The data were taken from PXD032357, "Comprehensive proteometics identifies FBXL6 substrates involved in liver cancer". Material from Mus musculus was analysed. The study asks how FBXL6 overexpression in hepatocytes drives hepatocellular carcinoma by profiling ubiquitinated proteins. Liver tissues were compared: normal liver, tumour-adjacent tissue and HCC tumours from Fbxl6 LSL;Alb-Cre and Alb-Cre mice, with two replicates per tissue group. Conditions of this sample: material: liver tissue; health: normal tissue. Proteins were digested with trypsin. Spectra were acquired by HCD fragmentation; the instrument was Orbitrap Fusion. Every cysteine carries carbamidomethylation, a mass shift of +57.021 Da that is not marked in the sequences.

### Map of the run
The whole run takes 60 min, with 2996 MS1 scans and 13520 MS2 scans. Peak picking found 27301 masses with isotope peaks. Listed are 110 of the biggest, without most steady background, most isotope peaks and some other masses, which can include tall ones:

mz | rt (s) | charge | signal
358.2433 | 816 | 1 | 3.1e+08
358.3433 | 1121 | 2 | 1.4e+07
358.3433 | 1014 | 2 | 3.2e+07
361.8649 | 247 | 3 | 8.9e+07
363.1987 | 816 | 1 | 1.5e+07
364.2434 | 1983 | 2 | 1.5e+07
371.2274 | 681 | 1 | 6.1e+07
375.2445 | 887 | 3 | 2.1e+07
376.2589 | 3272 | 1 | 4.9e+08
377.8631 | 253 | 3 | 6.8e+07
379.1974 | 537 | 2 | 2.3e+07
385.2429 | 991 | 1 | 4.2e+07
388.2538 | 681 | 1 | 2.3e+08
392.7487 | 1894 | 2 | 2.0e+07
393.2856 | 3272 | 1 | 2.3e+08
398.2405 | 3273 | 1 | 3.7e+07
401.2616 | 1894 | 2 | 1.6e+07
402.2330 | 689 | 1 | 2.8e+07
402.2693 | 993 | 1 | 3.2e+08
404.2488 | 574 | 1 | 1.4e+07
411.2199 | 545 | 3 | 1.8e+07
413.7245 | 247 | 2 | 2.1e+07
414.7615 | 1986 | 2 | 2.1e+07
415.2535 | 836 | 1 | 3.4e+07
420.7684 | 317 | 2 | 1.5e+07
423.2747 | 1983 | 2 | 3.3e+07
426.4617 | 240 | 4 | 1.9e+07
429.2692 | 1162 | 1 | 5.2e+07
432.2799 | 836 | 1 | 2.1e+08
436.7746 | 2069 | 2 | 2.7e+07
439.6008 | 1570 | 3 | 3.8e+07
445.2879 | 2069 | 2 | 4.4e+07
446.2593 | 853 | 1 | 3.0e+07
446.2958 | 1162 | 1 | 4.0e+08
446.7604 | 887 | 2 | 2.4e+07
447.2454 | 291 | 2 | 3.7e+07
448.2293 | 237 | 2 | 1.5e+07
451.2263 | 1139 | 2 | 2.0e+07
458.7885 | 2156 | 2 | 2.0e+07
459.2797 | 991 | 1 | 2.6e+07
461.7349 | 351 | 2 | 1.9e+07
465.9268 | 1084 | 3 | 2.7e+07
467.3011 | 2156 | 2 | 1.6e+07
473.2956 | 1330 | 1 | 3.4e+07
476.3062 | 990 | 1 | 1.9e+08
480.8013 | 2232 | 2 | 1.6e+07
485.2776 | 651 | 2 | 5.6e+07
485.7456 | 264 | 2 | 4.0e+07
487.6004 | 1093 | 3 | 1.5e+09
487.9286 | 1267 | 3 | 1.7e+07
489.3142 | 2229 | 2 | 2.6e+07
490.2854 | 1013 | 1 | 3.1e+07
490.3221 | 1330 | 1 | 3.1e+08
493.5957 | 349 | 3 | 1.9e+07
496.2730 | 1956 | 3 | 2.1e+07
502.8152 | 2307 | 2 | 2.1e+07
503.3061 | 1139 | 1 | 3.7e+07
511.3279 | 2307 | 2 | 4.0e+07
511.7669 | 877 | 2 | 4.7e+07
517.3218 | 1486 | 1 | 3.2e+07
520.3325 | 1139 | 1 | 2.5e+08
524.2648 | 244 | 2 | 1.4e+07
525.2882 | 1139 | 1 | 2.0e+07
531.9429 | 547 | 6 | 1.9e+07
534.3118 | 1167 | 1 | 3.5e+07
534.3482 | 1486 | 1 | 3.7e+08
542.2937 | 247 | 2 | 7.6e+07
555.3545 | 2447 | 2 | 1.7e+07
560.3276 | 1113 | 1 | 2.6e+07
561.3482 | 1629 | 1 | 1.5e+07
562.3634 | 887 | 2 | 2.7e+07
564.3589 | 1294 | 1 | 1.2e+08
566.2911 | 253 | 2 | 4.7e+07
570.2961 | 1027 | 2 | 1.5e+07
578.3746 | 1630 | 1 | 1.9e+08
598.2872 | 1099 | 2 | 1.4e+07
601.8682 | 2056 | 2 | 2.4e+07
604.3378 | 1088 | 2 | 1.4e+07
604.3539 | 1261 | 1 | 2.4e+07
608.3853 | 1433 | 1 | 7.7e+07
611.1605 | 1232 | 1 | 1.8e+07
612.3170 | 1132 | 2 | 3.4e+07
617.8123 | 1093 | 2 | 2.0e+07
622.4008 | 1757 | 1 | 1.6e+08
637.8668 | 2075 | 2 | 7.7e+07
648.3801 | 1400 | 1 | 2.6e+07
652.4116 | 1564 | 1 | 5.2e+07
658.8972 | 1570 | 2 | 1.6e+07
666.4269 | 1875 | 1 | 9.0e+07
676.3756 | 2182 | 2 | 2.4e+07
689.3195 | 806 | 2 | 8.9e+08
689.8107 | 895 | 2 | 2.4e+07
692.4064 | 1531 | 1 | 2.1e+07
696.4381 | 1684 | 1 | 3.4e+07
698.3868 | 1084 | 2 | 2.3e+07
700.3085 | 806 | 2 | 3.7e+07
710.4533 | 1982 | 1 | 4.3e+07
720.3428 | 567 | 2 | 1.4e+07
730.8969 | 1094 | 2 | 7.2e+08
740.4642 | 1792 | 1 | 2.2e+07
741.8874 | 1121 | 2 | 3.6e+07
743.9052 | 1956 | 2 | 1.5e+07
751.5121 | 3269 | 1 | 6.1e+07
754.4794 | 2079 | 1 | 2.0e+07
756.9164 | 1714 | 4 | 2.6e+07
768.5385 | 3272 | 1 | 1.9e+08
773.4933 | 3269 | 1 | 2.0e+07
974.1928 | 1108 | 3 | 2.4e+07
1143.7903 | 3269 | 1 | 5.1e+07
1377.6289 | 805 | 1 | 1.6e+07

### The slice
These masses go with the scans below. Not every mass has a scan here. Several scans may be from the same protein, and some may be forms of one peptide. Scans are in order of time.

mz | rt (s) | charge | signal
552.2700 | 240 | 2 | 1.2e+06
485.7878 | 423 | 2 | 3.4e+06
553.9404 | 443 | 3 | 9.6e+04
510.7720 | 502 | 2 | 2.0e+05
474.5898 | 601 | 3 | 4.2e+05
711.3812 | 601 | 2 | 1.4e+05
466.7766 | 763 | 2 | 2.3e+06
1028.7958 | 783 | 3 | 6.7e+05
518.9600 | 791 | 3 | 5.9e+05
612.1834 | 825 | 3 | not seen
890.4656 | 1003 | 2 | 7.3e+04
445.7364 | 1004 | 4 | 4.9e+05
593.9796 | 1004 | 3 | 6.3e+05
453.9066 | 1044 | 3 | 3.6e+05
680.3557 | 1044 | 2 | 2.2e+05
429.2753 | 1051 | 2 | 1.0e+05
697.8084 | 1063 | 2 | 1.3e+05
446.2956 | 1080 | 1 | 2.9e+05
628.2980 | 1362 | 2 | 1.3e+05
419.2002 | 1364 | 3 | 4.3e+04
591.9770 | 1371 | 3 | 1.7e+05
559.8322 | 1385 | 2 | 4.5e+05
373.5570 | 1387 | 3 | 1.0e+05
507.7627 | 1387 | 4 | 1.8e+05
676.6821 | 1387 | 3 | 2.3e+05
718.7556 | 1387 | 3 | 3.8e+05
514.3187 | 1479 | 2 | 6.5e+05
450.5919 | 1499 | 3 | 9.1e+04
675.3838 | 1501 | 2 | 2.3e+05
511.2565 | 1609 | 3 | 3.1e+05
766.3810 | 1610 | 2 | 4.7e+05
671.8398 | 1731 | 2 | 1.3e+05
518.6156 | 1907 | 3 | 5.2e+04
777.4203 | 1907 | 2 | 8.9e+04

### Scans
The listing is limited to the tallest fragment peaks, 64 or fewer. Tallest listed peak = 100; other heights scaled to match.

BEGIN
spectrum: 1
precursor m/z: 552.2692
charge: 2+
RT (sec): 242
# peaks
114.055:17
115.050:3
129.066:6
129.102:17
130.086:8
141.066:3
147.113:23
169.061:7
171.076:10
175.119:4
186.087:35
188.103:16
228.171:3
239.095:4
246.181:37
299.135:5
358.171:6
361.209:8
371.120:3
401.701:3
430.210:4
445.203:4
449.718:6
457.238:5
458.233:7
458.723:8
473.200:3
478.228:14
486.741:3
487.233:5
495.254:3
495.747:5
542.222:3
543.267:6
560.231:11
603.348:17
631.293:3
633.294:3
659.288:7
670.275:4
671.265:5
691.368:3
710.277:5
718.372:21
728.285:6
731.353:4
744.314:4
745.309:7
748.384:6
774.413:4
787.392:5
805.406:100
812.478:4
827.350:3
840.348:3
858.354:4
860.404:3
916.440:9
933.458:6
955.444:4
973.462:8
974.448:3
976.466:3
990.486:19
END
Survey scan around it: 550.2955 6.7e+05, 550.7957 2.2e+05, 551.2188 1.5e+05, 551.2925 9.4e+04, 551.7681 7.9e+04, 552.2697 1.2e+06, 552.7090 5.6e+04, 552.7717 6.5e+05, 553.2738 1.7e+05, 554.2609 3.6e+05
Peptide: (+42.01)-AGQSDK(+114.04)DVK (very high)
Interpreted peaks: 147.113 (y1), 246.181 (y2), 361.209 (y3), 603.348 (y4), 718.372 (y5), 805.406 (y6), 933.458 (y7), 990.486 (y8), 495.747 (y8++), 114.055 (b1), 171.076 (b2), 299.135 (b3), 858.354 (b7), 129.102 (y1-H2O), 130.086 (y1-NH3), 228.171 (y2-H2O), 787.392 (y6-H2O), 916.440 (y7-NH3), 458.233 (y7-H2O++), 458.723 (y7-NH3++), 973.462 (y8-NH3), 486.741 (y8-H2O++), 487.233 (y8-NH3++), 840.348 (b7-H2O), 543.267 (precursor-H2O++), 186.087 (int. GQ), 358.171 (int. DK(+114.04)), 445.203 (int. SDK(+114.04)), 457.238 (int. K(+114.04)DV), 473.200 (int. DK(+114.04)D), 560.231 (int. SDK(+114.04)D)

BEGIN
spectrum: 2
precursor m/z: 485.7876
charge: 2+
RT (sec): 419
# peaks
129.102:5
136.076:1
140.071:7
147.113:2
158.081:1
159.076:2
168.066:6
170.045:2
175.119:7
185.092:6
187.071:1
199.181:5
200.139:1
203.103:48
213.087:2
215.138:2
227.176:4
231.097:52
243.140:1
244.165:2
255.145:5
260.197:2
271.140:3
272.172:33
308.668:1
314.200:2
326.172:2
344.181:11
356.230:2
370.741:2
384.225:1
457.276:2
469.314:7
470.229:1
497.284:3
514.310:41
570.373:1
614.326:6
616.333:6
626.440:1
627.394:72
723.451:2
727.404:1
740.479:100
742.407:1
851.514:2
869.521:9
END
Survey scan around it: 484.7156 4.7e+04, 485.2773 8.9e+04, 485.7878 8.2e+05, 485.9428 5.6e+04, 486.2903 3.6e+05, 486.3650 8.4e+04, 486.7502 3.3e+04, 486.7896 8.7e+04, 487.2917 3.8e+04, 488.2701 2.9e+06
Peptide: TELLK(+114.04)PR (very high)
Interpreted peaks: 175.119 (y1), 272.172 (y2), 514.310 (y3), 627.394 (y4), 314.200 (y4++), 740.479 (y5), 370.741 (y5++), 869.521 (y6), 231.097 (b2), 344.181 (b3), 255.145 (y2-NH3), 497.284 (y3-NH3), 723.451 (y5-NH3), 851.514 (y6-H2O), 213.087 (b2-H2O), 326.172 (b3-H2O), 203.103 (a2), 199.181 (int. LL-CO), 227.176 (int. LL), 356.230 (int. LK(+114.04)), 469.314 (int. LLK(+114.04))

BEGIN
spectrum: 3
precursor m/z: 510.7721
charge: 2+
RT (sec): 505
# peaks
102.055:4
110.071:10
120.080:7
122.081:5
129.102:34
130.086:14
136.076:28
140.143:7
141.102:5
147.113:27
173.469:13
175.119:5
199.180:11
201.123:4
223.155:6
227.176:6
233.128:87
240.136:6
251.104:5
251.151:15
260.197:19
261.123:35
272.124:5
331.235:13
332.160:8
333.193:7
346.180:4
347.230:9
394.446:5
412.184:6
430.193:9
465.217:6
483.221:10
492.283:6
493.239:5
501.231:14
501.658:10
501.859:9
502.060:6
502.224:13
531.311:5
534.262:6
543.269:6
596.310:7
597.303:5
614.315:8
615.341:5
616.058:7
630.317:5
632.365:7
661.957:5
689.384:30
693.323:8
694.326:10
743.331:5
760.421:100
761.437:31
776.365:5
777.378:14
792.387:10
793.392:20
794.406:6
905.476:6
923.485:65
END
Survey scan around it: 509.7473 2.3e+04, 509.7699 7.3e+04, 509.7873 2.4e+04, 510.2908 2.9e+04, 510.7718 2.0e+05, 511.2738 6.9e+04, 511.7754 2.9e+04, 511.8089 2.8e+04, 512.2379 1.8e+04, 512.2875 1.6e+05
Peptide: PYAGTAEAIK (very high)
Interpreted peaks: 147.113 (y1), 260.197 (y2), 331.235 (y3), 531.311 (y5), 632.365 (y6), 689.384 (y7), 760.421 (y8), 923.485 (y9), 261.123 (b2), 332.160 (b3), 129.102 (y1-H2O), 130.086 (y1-NH3), 615.341 (y6-NH3), 905.476 (y9-H2O), 743.331 (b8-H2O), 233.128 (a2), 272.124 (int. AEA), 102.055 (immonium E), 136.076 (immonium Y)

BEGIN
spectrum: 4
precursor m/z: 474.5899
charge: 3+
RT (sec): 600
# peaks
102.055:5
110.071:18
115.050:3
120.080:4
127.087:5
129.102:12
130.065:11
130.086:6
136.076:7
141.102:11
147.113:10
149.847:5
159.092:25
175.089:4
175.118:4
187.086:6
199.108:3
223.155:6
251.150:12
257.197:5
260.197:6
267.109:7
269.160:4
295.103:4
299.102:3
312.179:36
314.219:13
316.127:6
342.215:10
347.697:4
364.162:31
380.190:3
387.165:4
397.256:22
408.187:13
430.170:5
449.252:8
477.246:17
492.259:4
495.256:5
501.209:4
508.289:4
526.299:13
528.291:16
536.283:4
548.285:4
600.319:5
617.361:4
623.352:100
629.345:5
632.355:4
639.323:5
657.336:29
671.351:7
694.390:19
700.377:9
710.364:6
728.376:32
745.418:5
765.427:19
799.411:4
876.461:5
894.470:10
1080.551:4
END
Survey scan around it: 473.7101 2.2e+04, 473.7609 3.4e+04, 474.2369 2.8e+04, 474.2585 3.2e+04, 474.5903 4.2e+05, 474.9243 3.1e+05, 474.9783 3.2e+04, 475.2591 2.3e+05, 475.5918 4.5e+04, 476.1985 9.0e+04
Peptide: K(+114.04)VWEAAPEHIK (very high)
Interpreted peaks: 147.113 (y1), 260.197 (y2), 397.256 (y3), 526.299 (y4), 623.352 (y5), 312.179 (y5++), 694.390 (y6), 347.697 (y6++), 765.427 (y7), 894.470 (y8), 1080.551 (y9), 342.215 (b2), 528.291 (b3), 657.336 (b4), 728.376 (b5), 799.411 (b6), 129.102 (y1-H2O), 130.086 (y1-NH3), 508.289 (y4-H2O), 876.461 (y8-H2O), 639.323 (b4-H2O), 710.364 (b5-H2O), 314.219 (a2), 629.345 (a4), 700.377 (a5), 223.155 (int. HI-CO), 251.150 (int. HI), 267.109 (int. EH), 316.127 (int. WE), 364.162 (int. PEH), 380.190 (int. EHI), 387.165 (int. WEA), 477.246 (int. PEHI), 102.055 (immonium E), 110.071 (immonium H), 159.092 (immonium W)

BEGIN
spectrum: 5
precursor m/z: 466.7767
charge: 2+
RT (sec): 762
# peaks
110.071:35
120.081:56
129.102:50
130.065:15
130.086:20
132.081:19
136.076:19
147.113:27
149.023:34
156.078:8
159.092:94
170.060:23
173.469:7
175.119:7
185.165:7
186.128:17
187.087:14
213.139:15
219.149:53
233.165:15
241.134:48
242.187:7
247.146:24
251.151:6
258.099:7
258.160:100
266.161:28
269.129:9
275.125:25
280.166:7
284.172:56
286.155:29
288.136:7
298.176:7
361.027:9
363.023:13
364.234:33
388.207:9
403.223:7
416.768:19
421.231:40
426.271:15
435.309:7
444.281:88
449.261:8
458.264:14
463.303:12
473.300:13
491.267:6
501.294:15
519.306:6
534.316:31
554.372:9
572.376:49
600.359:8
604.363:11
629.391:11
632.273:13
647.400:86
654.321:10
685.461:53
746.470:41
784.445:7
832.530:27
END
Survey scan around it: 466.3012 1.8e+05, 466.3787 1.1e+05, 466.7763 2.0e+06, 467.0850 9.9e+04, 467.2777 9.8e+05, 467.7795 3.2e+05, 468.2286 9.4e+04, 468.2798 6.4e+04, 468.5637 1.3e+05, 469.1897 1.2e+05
Peptide: WVILHHK (very high)
Interpreted peaks: 147.113 (y1), 284.172 (y2), 421.231 (y3), 534.316 (y4), 647.400 (y5), 746.470 (y6), 286.155 (b2), 129.102 (y1-H2O), 130.086 (y1-NH3), 266.161 (y2-H2O), 403.223 (y3-H2O), 258.160 (a2), 458.264 (precursor-NH3++), 364.234 (int. ILH), 388.207 (int. LHH), 463.303 (int. VILH), 501.294 (int. ILHH), 110.071 (immonium H), 159.092 (immonium W)

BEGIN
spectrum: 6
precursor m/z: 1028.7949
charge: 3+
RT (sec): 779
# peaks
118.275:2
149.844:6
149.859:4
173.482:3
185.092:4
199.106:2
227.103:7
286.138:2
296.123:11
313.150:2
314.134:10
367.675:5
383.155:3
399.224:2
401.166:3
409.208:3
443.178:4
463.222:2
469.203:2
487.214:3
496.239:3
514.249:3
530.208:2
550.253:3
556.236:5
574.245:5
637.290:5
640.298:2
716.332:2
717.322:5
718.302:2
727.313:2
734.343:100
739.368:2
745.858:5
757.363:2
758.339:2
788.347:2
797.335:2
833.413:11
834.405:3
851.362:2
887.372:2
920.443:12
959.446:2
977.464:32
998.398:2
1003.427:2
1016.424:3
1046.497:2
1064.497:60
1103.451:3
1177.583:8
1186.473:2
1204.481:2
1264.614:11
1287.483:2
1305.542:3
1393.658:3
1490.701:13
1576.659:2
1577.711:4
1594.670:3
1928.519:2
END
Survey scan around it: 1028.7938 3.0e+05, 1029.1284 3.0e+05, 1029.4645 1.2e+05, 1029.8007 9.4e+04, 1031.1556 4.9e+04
Peptide: EDK(+114.04)SPSEESTTTTSPESISGSVPSSGSSGR (very high)
Interpreted peaks: 463.222 (y5), 550.253 (y6), 637.290 (y7), 734.343 (y8), 367.675 (y8++), 833.413 (y9), 920.443 (y10), 977.464 (y11), 1064.497 (y12), 1177.583 (y13), 1264.614 (y14), 1393.658 (y15), 1490.701 (y16), 745.858 (y16++), 487.214 (b3), 574.245 (b4), 758.339 (b6), 887.372 (b7), 1016.424 (b8), 1103.451 (b9), 1204.481 (b10), 1305.542 (b11), 1594.670 (b14), 716.332 (y8-H2O), 717.322 (y8-NH3), 959.446 (y11-H2O), 1046.497 (y12-H2O), 469.203 (b3-H2O), 556.236 (b4-H2O), 998.398 (b8-H2O), 1186.473 (b10-H2O), 1576.659 (b14-H2O), 185.092 (int. SP), 199.106 (int. PE-CO), 227.103 (int. PE), 286.138 (int. TSP), 296.123 (int. PSE-H2O), 314.134 (int. PSE), 401.166 (int. SPSE), 443.178 (int. PSEE), 514.249 (int. PESIS), 530.208 (int. PSEES)

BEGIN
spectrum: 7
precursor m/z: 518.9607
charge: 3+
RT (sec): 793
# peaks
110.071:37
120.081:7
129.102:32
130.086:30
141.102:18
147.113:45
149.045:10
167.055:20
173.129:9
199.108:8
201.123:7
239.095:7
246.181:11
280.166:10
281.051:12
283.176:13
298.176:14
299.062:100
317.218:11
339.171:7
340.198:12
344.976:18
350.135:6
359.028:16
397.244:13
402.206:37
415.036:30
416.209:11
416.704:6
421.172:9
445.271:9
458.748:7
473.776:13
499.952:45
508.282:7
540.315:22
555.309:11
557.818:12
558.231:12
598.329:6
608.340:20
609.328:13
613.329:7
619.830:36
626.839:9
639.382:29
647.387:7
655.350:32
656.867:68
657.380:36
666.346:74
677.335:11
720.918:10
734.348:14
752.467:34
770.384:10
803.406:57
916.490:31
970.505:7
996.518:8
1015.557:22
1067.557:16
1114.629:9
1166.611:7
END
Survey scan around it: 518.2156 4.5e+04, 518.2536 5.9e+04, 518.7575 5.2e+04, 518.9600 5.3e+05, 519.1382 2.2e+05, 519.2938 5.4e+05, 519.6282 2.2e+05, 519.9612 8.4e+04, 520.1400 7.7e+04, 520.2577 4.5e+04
Peptide: K(+114.04)PTVVLHGYEAVK (very high)
Interpreted peaks: 147.113 (y1), 246.181 (y2), 317.218 (y3), 609.328 (y5), 666.346 (y6), 803.406 (y7), 402.206 (y7++), 916.490 (y8), 458.748 (y8++), 1015.557 (y9), 508.282 (y9++), 1114.629 (y10), 557.818 (y10++), 608.340 (y11++), 656.867 (y12++), 340.198 (b2), 540.315 (b4), 639.382 (b5), 752.467 (b6), 445.271 (b7++), 473.776 (b8++), 555.309 (b9++), 619.830 (b10++), 655.350 (b11++), 129.102 (y1-H2O), 130.086 (y1-NH3), 173.129 (int. TV-CO), 199.108 (int. PT), 201.123 (int. TV), 280.166 (int. PTV-H2O), 298.176 (int. PTV), 350.135 (int. GYE), 397.244 (int. PTVV), 421.172 (int. GYEA), 647.387 (int. PTVVLH), 110.071 (immonium H)

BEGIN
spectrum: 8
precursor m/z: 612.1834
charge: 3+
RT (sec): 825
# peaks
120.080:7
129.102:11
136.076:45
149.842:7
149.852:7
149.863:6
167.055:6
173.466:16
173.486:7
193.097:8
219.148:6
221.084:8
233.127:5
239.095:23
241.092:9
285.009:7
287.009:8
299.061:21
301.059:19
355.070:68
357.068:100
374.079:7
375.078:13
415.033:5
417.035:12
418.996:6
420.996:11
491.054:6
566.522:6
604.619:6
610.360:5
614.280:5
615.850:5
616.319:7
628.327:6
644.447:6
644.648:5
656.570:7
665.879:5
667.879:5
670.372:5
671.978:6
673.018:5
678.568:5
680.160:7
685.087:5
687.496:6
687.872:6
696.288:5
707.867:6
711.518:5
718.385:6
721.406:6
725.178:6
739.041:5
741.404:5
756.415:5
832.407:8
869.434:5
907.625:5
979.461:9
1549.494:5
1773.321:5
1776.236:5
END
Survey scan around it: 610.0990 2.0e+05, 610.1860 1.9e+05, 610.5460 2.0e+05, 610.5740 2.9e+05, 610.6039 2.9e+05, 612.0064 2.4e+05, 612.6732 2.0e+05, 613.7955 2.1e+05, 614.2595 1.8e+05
Peptide: no confident match

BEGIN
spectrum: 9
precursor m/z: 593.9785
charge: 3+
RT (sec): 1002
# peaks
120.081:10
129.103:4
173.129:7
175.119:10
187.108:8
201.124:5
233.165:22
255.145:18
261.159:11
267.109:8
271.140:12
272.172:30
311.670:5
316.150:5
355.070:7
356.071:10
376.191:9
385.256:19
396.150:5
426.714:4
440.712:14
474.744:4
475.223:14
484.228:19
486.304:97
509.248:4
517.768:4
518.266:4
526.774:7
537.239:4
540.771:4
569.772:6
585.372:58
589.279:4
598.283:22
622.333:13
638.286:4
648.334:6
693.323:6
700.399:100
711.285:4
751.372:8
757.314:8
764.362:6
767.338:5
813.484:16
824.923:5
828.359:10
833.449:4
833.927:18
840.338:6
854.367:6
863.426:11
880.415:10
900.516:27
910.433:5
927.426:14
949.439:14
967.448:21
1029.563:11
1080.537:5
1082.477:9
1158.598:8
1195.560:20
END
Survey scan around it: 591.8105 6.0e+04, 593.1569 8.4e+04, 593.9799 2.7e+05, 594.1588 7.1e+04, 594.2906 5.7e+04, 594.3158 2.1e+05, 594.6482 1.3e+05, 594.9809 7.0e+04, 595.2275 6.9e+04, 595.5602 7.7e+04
Peptide: IK(+114.04)EHEESLDVTIPR (very high)
Interpreted peaks: 175.119 (y1), 272.172 (y2), 385.256 (y3), 486.304 (y4), 585.372 (y5), 700.399 (y6), 813.484 (y7), 900.516 (y8), 1029.563 (y9), 1158.598 (y10), 648.334 (y11++), 833.927 (y13++), 622.333 (b4), 311.670 (b4++), 751.372 (b5), 376.191 (b5++), 880.415 (b6), 440.712 (b6++), 967.448 (b7), 484.228 (b7++), 1080.537 (b8), 540.771 (b8++), 1195.560 (b9), 598.283 (b9++), 255.145 (y2-NH3), 824.923 (y13-H2O++), 949.439 (b7-H2O), 475.223 (b7-H2O++), 589.279 (b9-H2O++), 173.129 (int. SL-CO), 201.124 (int. SL), 267.109 (int. EH), 316.150 (int. SLD), 396.150 (int. EHE), 509.248 (int. K(+114.04)EH), 638.286 (int. K(+114.04)EHE)

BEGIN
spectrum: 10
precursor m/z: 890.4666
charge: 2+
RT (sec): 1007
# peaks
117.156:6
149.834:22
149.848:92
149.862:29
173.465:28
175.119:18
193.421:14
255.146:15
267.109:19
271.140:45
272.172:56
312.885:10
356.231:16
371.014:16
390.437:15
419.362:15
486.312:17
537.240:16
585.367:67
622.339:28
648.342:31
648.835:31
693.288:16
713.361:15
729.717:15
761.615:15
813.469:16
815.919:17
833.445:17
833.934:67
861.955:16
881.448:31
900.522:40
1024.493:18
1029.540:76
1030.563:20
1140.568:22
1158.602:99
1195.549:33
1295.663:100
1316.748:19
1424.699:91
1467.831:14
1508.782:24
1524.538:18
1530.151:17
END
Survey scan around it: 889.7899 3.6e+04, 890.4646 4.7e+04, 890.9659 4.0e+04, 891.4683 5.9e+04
Same neutral mass as scan 9, at another charge and at about the same time. Shared peaks include that scan's y4, y5, y7, y8, y9, y10, y11++ and y13++.
Peptide: IK(+114.04)EHEESLDVTIPR (very high)
Interpreted peaks: 175.119 (y1), 272.172 (y2), 486.312 (y4), 585.367 (y5), 813.469 (y7), 900.522 (y8), 1029.540 (y9), 1158.602 (y10), 1295.663 (y11), 648.342 (y11++), 1424.699 (y12), 833.934 (y13++), 356.231 (b2), 622.339 (b4), 1195.549 (b9), 1508.782 (b12), 255.146 (y2-NH3), 1140.568 (y10-H2O), 881.448 (precursor-H2O++), 267.109 (int. EH)

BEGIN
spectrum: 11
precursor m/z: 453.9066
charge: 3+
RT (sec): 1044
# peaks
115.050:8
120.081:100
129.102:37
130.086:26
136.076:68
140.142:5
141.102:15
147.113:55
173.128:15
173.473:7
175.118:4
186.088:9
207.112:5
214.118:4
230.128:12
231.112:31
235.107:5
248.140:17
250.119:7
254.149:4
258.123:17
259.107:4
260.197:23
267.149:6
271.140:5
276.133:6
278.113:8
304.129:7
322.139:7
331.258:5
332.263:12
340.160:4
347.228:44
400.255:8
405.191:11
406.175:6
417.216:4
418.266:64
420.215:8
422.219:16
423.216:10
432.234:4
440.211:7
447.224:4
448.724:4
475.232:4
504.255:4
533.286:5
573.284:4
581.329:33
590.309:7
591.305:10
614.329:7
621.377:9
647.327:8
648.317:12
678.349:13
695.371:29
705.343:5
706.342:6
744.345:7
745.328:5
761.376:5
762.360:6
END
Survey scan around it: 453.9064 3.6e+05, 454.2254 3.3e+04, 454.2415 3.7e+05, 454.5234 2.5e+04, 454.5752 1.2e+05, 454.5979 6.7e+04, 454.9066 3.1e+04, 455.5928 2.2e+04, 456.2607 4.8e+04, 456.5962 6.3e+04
Peptide: QFFK(+114.04)NYASIK (very high)
Interpreted peaks: 147.113 (y1), 260.197 (y2), 347.228 (y3), 418.266 (y4), 581.329 (y5), 695.371 (y6), 276.133 (b2), 129.102 (y1-H2O), 130.086 (y1-NH3), 400.255 (y4-H2O), 678.349 (y6-NH3), 258.123 (b2-H2O), 259.107 (b2-NH3), 405.191 (b3-H2O), 406.175 (b3-NH3), 647.327 (b4-H2O), 648.317 (b4-NH3), 761.376 (b5-H2O), 762.360 (b5-NH3), 248.140 (a2), 207.112 (int. YA-CO), 235.107 (int. YA), 250.119 (int. NY-CO), 278.113 (int. NY), 304.129 (int. YAS-H2O), 322.139 (int. YAS), 504.255 (int. FK(+114.04)N), 120.081 (immonium F), 136.076 (immonium Y)

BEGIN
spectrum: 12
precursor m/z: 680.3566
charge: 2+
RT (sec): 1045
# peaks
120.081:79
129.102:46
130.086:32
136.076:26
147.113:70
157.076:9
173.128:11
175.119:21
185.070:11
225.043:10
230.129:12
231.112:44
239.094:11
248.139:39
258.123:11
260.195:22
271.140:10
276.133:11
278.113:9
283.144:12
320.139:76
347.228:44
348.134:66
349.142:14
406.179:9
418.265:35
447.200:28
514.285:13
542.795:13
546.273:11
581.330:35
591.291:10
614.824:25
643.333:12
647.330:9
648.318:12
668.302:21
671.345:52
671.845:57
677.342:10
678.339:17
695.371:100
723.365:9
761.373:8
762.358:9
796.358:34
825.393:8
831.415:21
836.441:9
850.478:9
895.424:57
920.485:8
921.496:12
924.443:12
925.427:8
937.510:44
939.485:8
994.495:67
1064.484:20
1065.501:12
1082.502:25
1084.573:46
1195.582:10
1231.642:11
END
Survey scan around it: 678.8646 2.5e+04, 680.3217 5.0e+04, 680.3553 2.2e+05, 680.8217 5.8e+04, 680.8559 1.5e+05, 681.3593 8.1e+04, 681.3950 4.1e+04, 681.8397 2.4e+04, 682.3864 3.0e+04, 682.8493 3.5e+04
The same neutral mass as scan 11, in a different charge state and at about the same time. The peaks in common include scan 11's b2, y1, y2, y3, y4, y5 and y6.
Peptide: QFFK(+114.04)NYASIK (very high)
Interpreted peaks: 147.113 (y1), 260.195 (y2), 347.228 (y3), 418.265 (y4), 581.330 (y5), 695.371 (y6), 937.510 (y7), 1084.573 (y8), 542.795 (y8++), 1231.642 (y9), 276.133 (b2), 129.102 (y1-H2O), 130.086 (y1-NH3), 678.339 (y6-NH3), 920.485 (y7-NH3), 258.123 (b2-H2O), 406.179 (b3-NH3), 647.330 (b4-H2O), 648.318 (b4-NH3), 761.373 (b5-H2O), 762.358 (b5-NH3), 924.443 (b6-H2O), 925.427 (b6-NH3), 1082.502 (b8-H2O), 1195.582 (b9-H2O), 248.139 (a2), 671.345 (precursor-H2O++), 671.845 (precursor-NH3++), 278.113 (int. NY), 591.291 (int. K(+114.04)NYA), 120.081 (immonium F), 136.076 (immonium Y)

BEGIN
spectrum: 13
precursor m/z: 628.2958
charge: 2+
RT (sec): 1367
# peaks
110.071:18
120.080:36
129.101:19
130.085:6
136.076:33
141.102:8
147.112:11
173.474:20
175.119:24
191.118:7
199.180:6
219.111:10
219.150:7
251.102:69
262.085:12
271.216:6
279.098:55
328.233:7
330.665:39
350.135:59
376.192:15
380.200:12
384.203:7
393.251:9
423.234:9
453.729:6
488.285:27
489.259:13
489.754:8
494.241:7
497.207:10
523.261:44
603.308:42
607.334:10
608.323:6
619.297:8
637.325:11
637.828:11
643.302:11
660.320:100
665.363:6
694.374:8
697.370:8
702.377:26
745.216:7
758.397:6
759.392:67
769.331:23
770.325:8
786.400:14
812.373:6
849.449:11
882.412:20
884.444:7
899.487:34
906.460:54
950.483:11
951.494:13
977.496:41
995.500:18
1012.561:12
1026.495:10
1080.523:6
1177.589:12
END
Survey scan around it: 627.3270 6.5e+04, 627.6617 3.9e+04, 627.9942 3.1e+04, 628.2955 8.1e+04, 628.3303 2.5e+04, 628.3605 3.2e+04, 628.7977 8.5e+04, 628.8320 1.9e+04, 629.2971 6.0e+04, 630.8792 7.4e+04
Peptide: DYAFVHFSNR (very high)
Interpreted peaks: 175.119 (y1), 376.192 (y3), 523.261 (y4), 660.320 (y5), 330.665 (y5++), 759.392 (y6), 380.200 (y6++), 906.460 (y7), 453.729 (y7++), 977.496 (y8), 489.259 (y8++), 279.098 (b2), 350.135 (b3), 497.207 (b4), 643.302 (y5-NH3), 251.102 (a2), 619.297 (precursor-H2O++), 191.118 (int. AF-CO), 219.111 (int. AF), 384.203 (int. FVH), 110.071 (immonium H), 120.080 (immonium F), 136.076 (immonium Y)

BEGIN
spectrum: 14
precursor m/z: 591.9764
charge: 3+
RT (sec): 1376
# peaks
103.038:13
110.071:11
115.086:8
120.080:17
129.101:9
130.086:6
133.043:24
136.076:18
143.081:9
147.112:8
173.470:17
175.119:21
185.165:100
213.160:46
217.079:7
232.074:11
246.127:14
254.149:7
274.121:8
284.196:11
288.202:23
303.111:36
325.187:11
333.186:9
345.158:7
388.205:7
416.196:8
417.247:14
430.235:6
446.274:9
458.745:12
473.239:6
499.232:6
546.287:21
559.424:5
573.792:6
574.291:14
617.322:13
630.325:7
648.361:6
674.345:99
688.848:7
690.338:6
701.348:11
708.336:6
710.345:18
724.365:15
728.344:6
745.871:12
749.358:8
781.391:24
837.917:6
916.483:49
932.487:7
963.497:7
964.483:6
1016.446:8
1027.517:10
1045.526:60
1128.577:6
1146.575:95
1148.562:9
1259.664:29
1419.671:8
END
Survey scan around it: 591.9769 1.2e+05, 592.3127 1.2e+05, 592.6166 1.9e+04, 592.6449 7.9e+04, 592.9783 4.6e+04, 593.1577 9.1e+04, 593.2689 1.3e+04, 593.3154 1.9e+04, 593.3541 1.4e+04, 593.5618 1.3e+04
Peptide: VLAACLTEK(+114.04)GAEELR (very high)
Interpreted peaks: 175.119 (y1), 288.202 (y2), 417.247 (y3), 546.287 (y4), 617.322 (y5), 674.345 (y6), 916.483 (y7), 458.745 (y7++), 1045.526 (y8), 1146.575 (y9), 573.792 (y9++), 1259.664 (y10), 630.325 (y10++), 1419.671 (y11), 710.345 (y11++), 745.871 (y12++), 781.391 (y13++), 837.917 (y14++), 213.160 (b2), 284.196 (b3), 1027.517 (y8-H2O), 1128.577 (y9-H2O), 701.348 (y11-H2O++), 185.165 (a2), 115.086 (int. AA-CO), 143.081 (int. AA), 232.074 (int. AC), 246.127 (int. CL-CO), 274.121 (int. CL), 303.111 (int. AAC), 345.158 (int. ACL), 416.196 (int. LAAC), 133.043 (immonium C(cam))

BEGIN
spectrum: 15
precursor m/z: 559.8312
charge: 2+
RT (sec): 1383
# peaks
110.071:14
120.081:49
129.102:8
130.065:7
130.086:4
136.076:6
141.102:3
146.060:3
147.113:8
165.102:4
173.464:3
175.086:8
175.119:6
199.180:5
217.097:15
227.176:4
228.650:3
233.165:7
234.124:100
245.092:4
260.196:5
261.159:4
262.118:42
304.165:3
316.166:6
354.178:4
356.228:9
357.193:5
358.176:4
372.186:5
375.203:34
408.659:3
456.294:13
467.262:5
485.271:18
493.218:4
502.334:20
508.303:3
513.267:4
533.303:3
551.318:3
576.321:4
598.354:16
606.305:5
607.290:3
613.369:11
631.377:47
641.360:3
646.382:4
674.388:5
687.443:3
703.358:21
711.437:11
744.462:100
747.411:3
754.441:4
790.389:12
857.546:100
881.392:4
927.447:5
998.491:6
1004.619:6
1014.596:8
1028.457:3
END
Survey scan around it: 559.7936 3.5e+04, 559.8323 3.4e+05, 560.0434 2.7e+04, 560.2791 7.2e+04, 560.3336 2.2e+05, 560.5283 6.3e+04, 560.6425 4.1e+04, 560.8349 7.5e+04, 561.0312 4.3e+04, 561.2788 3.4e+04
Peptide: NFLLEK(+114.04)IK (very high)
Interpreted peaks: 147.113 (y1), 260.196 (y2), 502.334 (y3), 631.377 (y4), 744.462 (y5), 857.546 (y6), 1004.619 (y7), 262.118 (b2), 375.203 (b3), 129.102 (y1-H2O), 130.086 (y1-NH3), 613.369 (y4-H2O), 245.092 (b2-NH3), 357.193 (b3-H2O), 358.176 (b3-NH3), 234.124 (a2), 551.318 (precursor-NH3++), 199.180 (int. LL-CO), 227.176 (int. LL), 233.165 (int. FL-CO), 261.159 (int. FL), 354.178 (int. EK(+114.04)-H2O), 356.228 (int. K(+114.04)I), 372.186 (int. EK(+114.04)), 467.262 (int. LEK(+114.04)-H2O), 485.271 (int. LEK(+114.04)), 598.354 (int. LLEK(+114.04)), 120.081 (immonium F)

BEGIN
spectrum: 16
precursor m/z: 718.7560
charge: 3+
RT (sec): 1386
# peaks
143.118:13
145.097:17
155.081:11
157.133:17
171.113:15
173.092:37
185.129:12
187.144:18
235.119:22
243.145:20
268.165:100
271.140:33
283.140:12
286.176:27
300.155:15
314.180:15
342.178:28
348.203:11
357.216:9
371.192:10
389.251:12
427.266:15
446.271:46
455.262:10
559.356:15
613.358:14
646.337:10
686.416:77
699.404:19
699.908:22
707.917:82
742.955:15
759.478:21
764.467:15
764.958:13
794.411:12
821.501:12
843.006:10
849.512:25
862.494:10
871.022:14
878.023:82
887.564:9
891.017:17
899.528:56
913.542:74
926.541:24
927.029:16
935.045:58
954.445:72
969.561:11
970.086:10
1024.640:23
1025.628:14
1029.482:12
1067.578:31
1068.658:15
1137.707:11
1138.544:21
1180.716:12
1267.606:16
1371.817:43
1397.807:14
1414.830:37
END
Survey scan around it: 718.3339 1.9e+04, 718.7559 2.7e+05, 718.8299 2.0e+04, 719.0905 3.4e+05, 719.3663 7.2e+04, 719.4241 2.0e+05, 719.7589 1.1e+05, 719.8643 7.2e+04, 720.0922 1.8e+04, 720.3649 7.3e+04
Peptide: unassigned

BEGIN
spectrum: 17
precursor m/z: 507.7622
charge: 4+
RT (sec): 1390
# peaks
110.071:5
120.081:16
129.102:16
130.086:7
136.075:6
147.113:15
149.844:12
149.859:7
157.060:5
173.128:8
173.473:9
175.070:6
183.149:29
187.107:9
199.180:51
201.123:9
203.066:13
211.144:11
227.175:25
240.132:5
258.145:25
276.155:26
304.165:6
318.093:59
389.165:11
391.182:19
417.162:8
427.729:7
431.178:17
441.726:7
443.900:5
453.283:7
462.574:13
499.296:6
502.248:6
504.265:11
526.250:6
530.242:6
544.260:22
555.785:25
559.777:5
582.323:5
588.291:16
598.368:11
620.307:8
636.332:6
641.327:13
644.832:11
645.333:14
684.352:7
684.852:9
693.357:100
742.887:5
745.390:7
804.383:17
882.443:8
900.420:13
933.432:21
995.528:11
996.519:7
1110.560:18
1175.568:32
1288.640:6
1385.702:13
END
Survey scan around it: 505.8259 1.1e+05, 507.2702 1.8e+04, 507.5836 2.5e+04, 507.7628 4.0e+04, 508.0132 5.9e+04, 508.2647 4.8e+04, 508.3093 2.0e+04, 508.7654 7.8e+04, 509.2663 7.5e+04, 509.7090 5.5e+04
Peptide: ILSDDVPIK(+114.04)EYHIDEK (very high)
Interpreted peaks: 147.113 (y1), 276.155 (y2), 391.182 (y3), 504.265 (y4), 641.327 (y5), 804.383 (y6), 933.432 (y7), 1175.568 (y8), 588.291 (y8++), 1288.640 (y9), 644.832 (y9++), 1385.702 (y10), 693.357 (y10++), 462.574 (y10+++), 742.887 (y11++), 227.175 (b2), 544.260 (b5), 129.102 (y1-H2O), 130.086 (y1-NH3), 258.145 (y2-H2O), 684.352 (y10-H2O++), 684.852 (y10-NH3++), 526.250 (b5-H2O), 199.180 (a2), 173.128 (int. LS-CO), 175.070 (int. SD-CO), 183.149 (int. PI-CO), 201.123 (int. LS), 203.066 (int. SD), 211.144 (int. PI), 318.093 (int. SDD), 417.162 (int. SDDV), 431.178 (int. LSDD), 453.283 (int. PIK(+114.04)), 582.323 (int. PIK(+114.04)E), 745.390 (int. PIK(+114.04)EY), 882.443 (int. PIK(+114.04)EYH), 110.071 (immonium H), 136.075 (immonium Y), 645.333 (y9++ isotope)

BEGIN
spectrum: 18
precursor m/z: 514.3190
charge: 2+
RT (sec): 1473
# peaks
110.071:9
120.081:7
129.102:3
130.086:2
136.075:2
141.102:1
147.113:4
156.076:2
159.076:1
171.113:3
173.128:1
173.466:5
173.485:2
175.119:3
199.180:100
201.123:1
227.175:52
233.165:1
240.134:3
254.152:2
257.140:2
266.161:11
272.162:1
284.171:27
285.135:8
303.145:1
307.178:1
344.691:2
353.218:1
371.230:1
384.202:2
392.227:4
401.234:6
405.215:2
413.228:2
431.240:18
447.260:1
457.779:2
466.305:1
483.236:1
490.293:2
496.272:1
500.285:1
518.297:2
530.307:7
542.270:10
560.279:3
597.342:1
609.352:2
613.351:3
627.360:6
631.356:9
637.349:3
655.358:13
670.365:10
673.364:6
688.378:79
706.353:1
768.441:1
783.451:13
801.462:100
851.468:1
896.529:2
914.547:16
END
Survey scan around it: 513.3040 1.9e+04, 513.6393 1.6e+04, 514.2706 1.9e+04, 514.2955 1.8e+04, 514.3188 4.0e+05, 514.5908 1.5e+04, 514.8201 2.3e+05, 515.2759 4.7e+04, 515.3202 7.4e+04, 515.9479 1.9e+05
Peptide: LLIGTVFHK (very high)
Interpreted peaks: 147.113 (y1), 284.171 (y2), 431.240 (y3), 530.307 (y4), 631.356 (y5), 688.378 (y6), 344.691 (y6++), 801.462 (y7), 401.234 (y7++), 914.547 (y8), 457.779 (y8++), 227.175 (b2), 129.102 (y1-H2O), 130.086 (y1-NH3), 266.161 (y2-H2O), 413.228 (y3-H2O), 613.351 (y5-H2O), 307.178 (y5-H2O++), 670.365 (y6-H2O), 783.451 (y7-H2O), 392.227 (y7-H2O++), 896.529 (y8-H2O), 199.180 (a2), 159.076 (int. GT), 171.113 (int. IG), 173.128 (int. TV-CO), 201.123 (int. TV), 254.152 (int. IGT-H2O), 257.140 (int. FH-CO), 272.162 (int. IGT), 285.135 (int. FH), 371.230 (int. IGTV), 384.202 (int. VFH), 405.215 (int. GTVF), 110.071 (immonium H), 120.081 (immonium F)

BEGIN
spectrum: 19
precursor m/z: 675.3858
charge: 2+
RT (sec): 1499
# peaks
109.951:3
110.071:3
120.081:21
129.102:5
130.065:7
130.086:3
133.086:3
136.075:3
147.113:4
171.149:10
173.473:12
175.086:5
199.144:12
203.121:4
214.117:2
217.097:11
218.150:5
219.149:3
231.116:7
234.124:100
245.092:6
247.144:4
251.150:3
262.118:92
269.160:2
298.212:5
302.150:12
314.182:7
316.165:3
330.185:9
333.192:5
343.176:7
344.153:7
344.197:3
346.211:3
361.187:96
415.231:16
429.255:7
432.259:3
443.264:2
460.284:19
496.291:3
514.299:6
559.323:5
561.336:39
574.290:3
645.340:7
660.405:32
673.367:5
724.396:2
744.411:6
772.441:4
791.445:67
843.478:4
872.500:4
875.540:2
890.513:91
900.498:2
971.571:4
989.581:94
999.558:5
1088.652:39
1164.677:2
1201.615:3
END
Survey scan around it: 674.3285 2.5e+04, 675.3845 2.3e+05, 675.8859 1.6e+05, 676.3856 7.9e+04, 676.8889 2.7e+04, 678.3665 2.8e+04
Peptide: NFVVVMVTK(+114.04)AK (very high)
Interpreted peaks: 147.113 (y1), 218.150 (y2), 460.284 (y3), 561.336 (y4), 660.405 (y5), 791.445 (y6), 890.513 (y7), 989.581 (y8), 1088.652 (y9), 262.118 (b2), 361.187 (b3), 559.323 (b5), 129.102 (y1-H2O), 130.086 (y1-NH3), 443.264 (y3-NH3), 872.500 (y7-H2O), 971.571 (y8-H2O), 245.092 (b2-NH3), 343.176 (b3-H2O), 234.124 (a2), 333.192 (a3), 171.149 (int. VV-CO), 199.144 (int. VV), 203.121 (int. VM-CO), 219.149 (int. FV-CO), 231.116 (int. VM), 247.144 (int. FV), 298.212 (int. VVV), 314.182 (int. K(+114.04)A), 330.185 (int. VVM), 346.211 (int. FVV), 415.231 (int. TK(+114.04)A), 429.255 (int. VVVM), 514.299 (int. VTK(+114.04)A), 120.081 (immonium F)

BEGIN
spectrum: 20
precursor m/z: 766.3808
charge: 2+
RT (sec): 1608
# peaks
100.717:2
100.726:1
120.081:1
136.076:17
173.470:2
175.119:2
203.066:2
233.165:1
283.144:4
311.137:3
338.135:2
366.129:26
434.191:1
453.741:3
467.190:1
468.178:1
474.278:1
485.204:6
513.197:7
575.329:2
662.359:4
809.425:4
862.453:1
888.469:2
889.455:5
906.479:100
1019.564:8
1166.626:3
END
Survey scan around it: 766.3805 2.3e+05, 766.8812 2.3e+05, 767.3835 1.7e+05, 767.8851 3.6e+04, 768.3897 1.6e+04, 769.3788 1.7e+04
Peptide: SDYFIPFSTGK(+114.04)R (very high)
Interpreted peaks: 175.119 (y1), 474.278 (y3), 575.329 (y4), 662.359 (y5), 809.425 (y6), 906.479 (y7), 453.741 (y7++), 1019.564 (y8), 1166.626 (y9), 203.066 (b2), 366.129 (b3), 513.197 (b4), 888.469 (y7-H2O), 889.455 (y7-NH3), 338.135 (a3), 485.204 (a4), 283.144 (int. YF-CO), 311.137 (int. YF), 120.081 (immonium F), 136.076 (immonium Y)

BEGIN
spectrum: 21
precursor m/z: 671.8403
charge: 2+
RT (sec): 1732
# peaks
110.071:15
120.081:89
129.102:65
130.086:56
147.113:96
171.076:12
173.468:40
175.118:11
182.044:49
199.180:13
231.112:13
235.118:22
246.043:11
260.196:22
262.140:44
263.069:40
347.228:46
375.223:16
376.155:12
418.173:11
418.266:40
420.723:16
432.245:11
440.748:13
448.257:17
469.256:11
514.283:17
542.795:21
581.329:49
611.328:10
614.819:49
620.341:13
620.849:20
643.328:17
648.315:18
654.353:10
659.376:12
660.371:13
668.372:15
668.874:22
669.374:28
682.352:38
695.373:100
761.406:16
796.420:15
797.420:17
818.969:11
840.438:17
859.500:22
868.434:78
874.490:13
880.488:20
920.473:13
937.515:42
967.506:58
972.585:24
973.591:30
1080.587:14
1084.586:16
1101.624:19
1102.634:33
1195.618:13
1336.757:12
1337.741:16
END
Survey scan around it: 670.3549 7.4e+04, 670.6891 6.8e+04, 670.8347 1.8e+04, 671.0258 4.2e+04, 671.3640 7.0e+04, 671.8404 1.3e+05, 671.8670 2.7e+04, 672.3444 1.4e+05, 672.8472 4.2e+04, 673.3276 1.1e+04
Against scan 11, this peptide measures about 17.03 Da lighter. The peaks in common include that scan's y1, y2, y3, y4, y5 and y6.
Peptide: (-17.03)-QFFK(+114.04)NYASIK (very high)
Interpreted peaks: 147.113 (y1), 260.196 (y2), 347.228 (y3), 418.266 (y4), 581.329 (y5), 695.373 (y6), 937.515 (y7), 469.256 (y7++), 1084.586 (y8), 542.795 (y8++), 648.315 (b4), 129.102 (y1-H2O), 130.086 (y1-NH3), 231.112 (a2), 120.081 (immonium F)

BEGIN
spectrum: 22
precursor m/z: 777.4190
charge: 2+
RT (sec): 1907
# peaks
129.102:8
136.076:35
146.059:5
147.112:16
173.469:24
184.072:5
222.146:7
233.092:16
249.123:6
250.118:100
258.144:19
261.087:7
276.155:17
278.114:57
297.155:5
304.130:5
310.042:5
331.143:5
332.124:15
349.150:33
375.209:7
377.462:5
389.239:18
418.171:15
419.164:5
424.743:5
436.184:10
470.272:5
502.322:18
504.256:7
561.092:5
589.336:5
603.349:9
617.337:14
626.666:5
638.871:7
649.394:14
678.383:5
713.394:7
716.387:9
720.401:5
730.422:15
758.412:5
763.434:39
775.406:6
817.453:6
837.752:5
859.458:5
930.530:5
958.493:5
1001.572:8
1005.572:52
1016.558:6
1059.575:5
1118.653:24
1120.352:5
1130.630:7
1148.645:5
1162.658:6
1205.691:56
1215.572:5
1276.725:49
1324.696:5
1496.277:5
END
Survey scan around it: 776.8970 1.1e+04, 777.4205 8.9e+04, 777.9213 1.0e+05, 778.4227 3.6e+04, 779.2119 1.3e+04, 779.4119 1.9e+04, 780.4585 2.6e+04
Peptide: NYASIK(+114.04)NFLLEK (very high)
Interpreted peaks: 147.112 (y1), 276.155 (y2), 389.239 (y3), 502.322 (y4), 649.394 (y5), 763.434 (y6), 1005.572 (y7), 1118.653 (y8), 1205.691 (y9), 603.349 (y9++), 1276.725 (y10), 638.871 (y10++), 720.401 (y11++), 278.114 (b2), 349.150 (b3), 436.184 (b4), 129.102 (y1-H2O), 258.144 (y2-H2O), 261.087 (b2-NH3), 331.143 (b3-H2O), 332.124 (b3-NH3), 418.171 (b4-H2O), 250.118 (a2), 470.272 (int. IK(+114.04)N), 504.256 (int. K(+114.04)NF), 617.337 (int. IK(+114.04)NF), 136.076 (immonium Y)

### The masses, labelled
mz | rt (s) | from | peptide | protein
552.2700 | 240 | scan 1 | (+42.01)-AGQSDK(+114.04)DVK | Cyb5a
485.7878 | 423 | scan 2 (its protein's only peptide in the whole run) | TELLK(+114.04)PR | Cdo1 (rests on one peptide)
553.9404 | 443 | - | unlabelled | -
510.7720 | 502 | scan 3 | PYAGTAEAIK | Gatd3
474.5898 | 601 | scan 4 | K(+114.04)VWEAAPEHIK | Hsd17b6
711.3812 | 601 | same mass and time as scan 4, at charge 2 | K(+114.04)VWEAAPEHIK | Hsd17b6
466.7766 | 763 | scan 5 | WVILHHK | Cyb5a
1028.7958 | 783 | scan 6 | EDK(+114.04)SPSEESTTTTSPESISGSVPSSGSSGR | Rad23a
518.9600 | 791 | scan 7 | K(+114.04)PTVVLHGYEAVK | Cyp2c37 (or a close relative)
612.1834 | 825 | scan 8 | unlabelled | -
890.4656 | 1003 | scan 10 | IK(+114.04)EHEESLDVTIPR | Cyp2c37 (or a close relative)
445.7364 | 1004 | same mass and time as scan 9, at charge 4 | IK(+114.04)EHEESLDVTIPR | Cyp2c37 (or a close relative)
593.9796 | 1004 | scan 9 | IK(+114.04)EHEESLDVTIPR | Cyp2c37 (or a close relative)
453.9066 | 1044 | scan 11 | QFFK(+114.04)NYASIK | Cyp2c37
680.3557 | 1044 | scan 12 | QFFK(+114.04)NYASIK | Cyp2c37
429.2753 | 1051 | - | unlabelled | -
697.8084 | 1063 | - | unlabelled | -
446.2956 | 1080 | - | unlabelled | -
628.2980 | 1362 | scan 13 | DYAFVHFSNR | A1cf
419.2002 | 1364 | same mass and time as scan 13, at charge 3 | DYAFVHFSNR | A1cf
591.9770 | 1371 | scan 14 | VLAACLTEK(+114.04)GAEELR | Hsd17b6 (or a close relative)
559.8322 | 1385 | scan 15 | NFLLEK(+114.04)IK | Cyp2c37 (or a close relative)
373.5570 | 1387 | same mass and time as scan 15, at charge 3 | NFLLEK(+114.04)IK | Cyp2c37 (or a close relative)
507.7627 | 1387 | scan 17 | ILSDDVPIK(+114.04)EYHIDEK | Rad23a
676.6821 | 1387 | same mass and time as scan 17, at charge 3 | ILSDDVPIK(+114.04)EYHIDEK | Rad23a
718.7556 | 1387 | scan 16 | unlabelled | -
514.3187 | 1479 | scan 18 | LLIGTVFHK | Pon1
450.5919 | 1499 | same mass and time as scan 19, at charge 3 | NFVVVMVTK(+114.04)AK | Rad23a
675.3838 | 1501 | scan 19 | NFVVVMVTK(+114.04)AK | Rad23a
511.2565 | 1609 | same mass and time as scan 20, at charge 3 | SDYFIPFSTGK(+114.04)R | Cyp2c37
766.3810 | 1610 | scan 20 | SDYFIPFSTGK(+114.04)R | Cyp2c37
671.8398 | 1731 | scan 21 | (-17.03)-QFFK(+114.04)NYASIK | Cyp2c37
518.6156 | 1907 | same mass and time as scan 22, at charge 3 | NYASIK(+114.04)NFLLEK | Cyp2c37
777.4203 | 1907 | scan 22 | NYASIK(+114.04)NFLLEK | Cyp2c37

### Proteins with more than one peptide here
- Scans 1 and 5: 2 peptides of Cytochrome b5 (Cyb5a, P56395). These scans cover residues 2-10 and 27-33 of its 134 residues.
- Scans 4 and 14: 2 peptides of 17-beta-hydroxysteroid dehydrogenase type 6 (Hsd17b6, Q9R092). These scans cover residues 56-70 and 225-235 of its 317 residues. 1 of the peptides could also come from a close relative.
- Scans 6, 17 and 19: 3 peptides of UV excision repair protein RAD23 homolog A (Rad23a, P54726). These scans cover residues 54-80 and 120-149 of its 363 residues.
- Scans 7, 9, 10, 11, 12, 15, 20, 21 and 22: 6 peptides of Cytochrome P450 2C37 (Cyp2c37, P56654). These scans cover residues 72-84, 232-261 and 422-433 of its 490 residues. 3 of the peptides could also come from a close relative.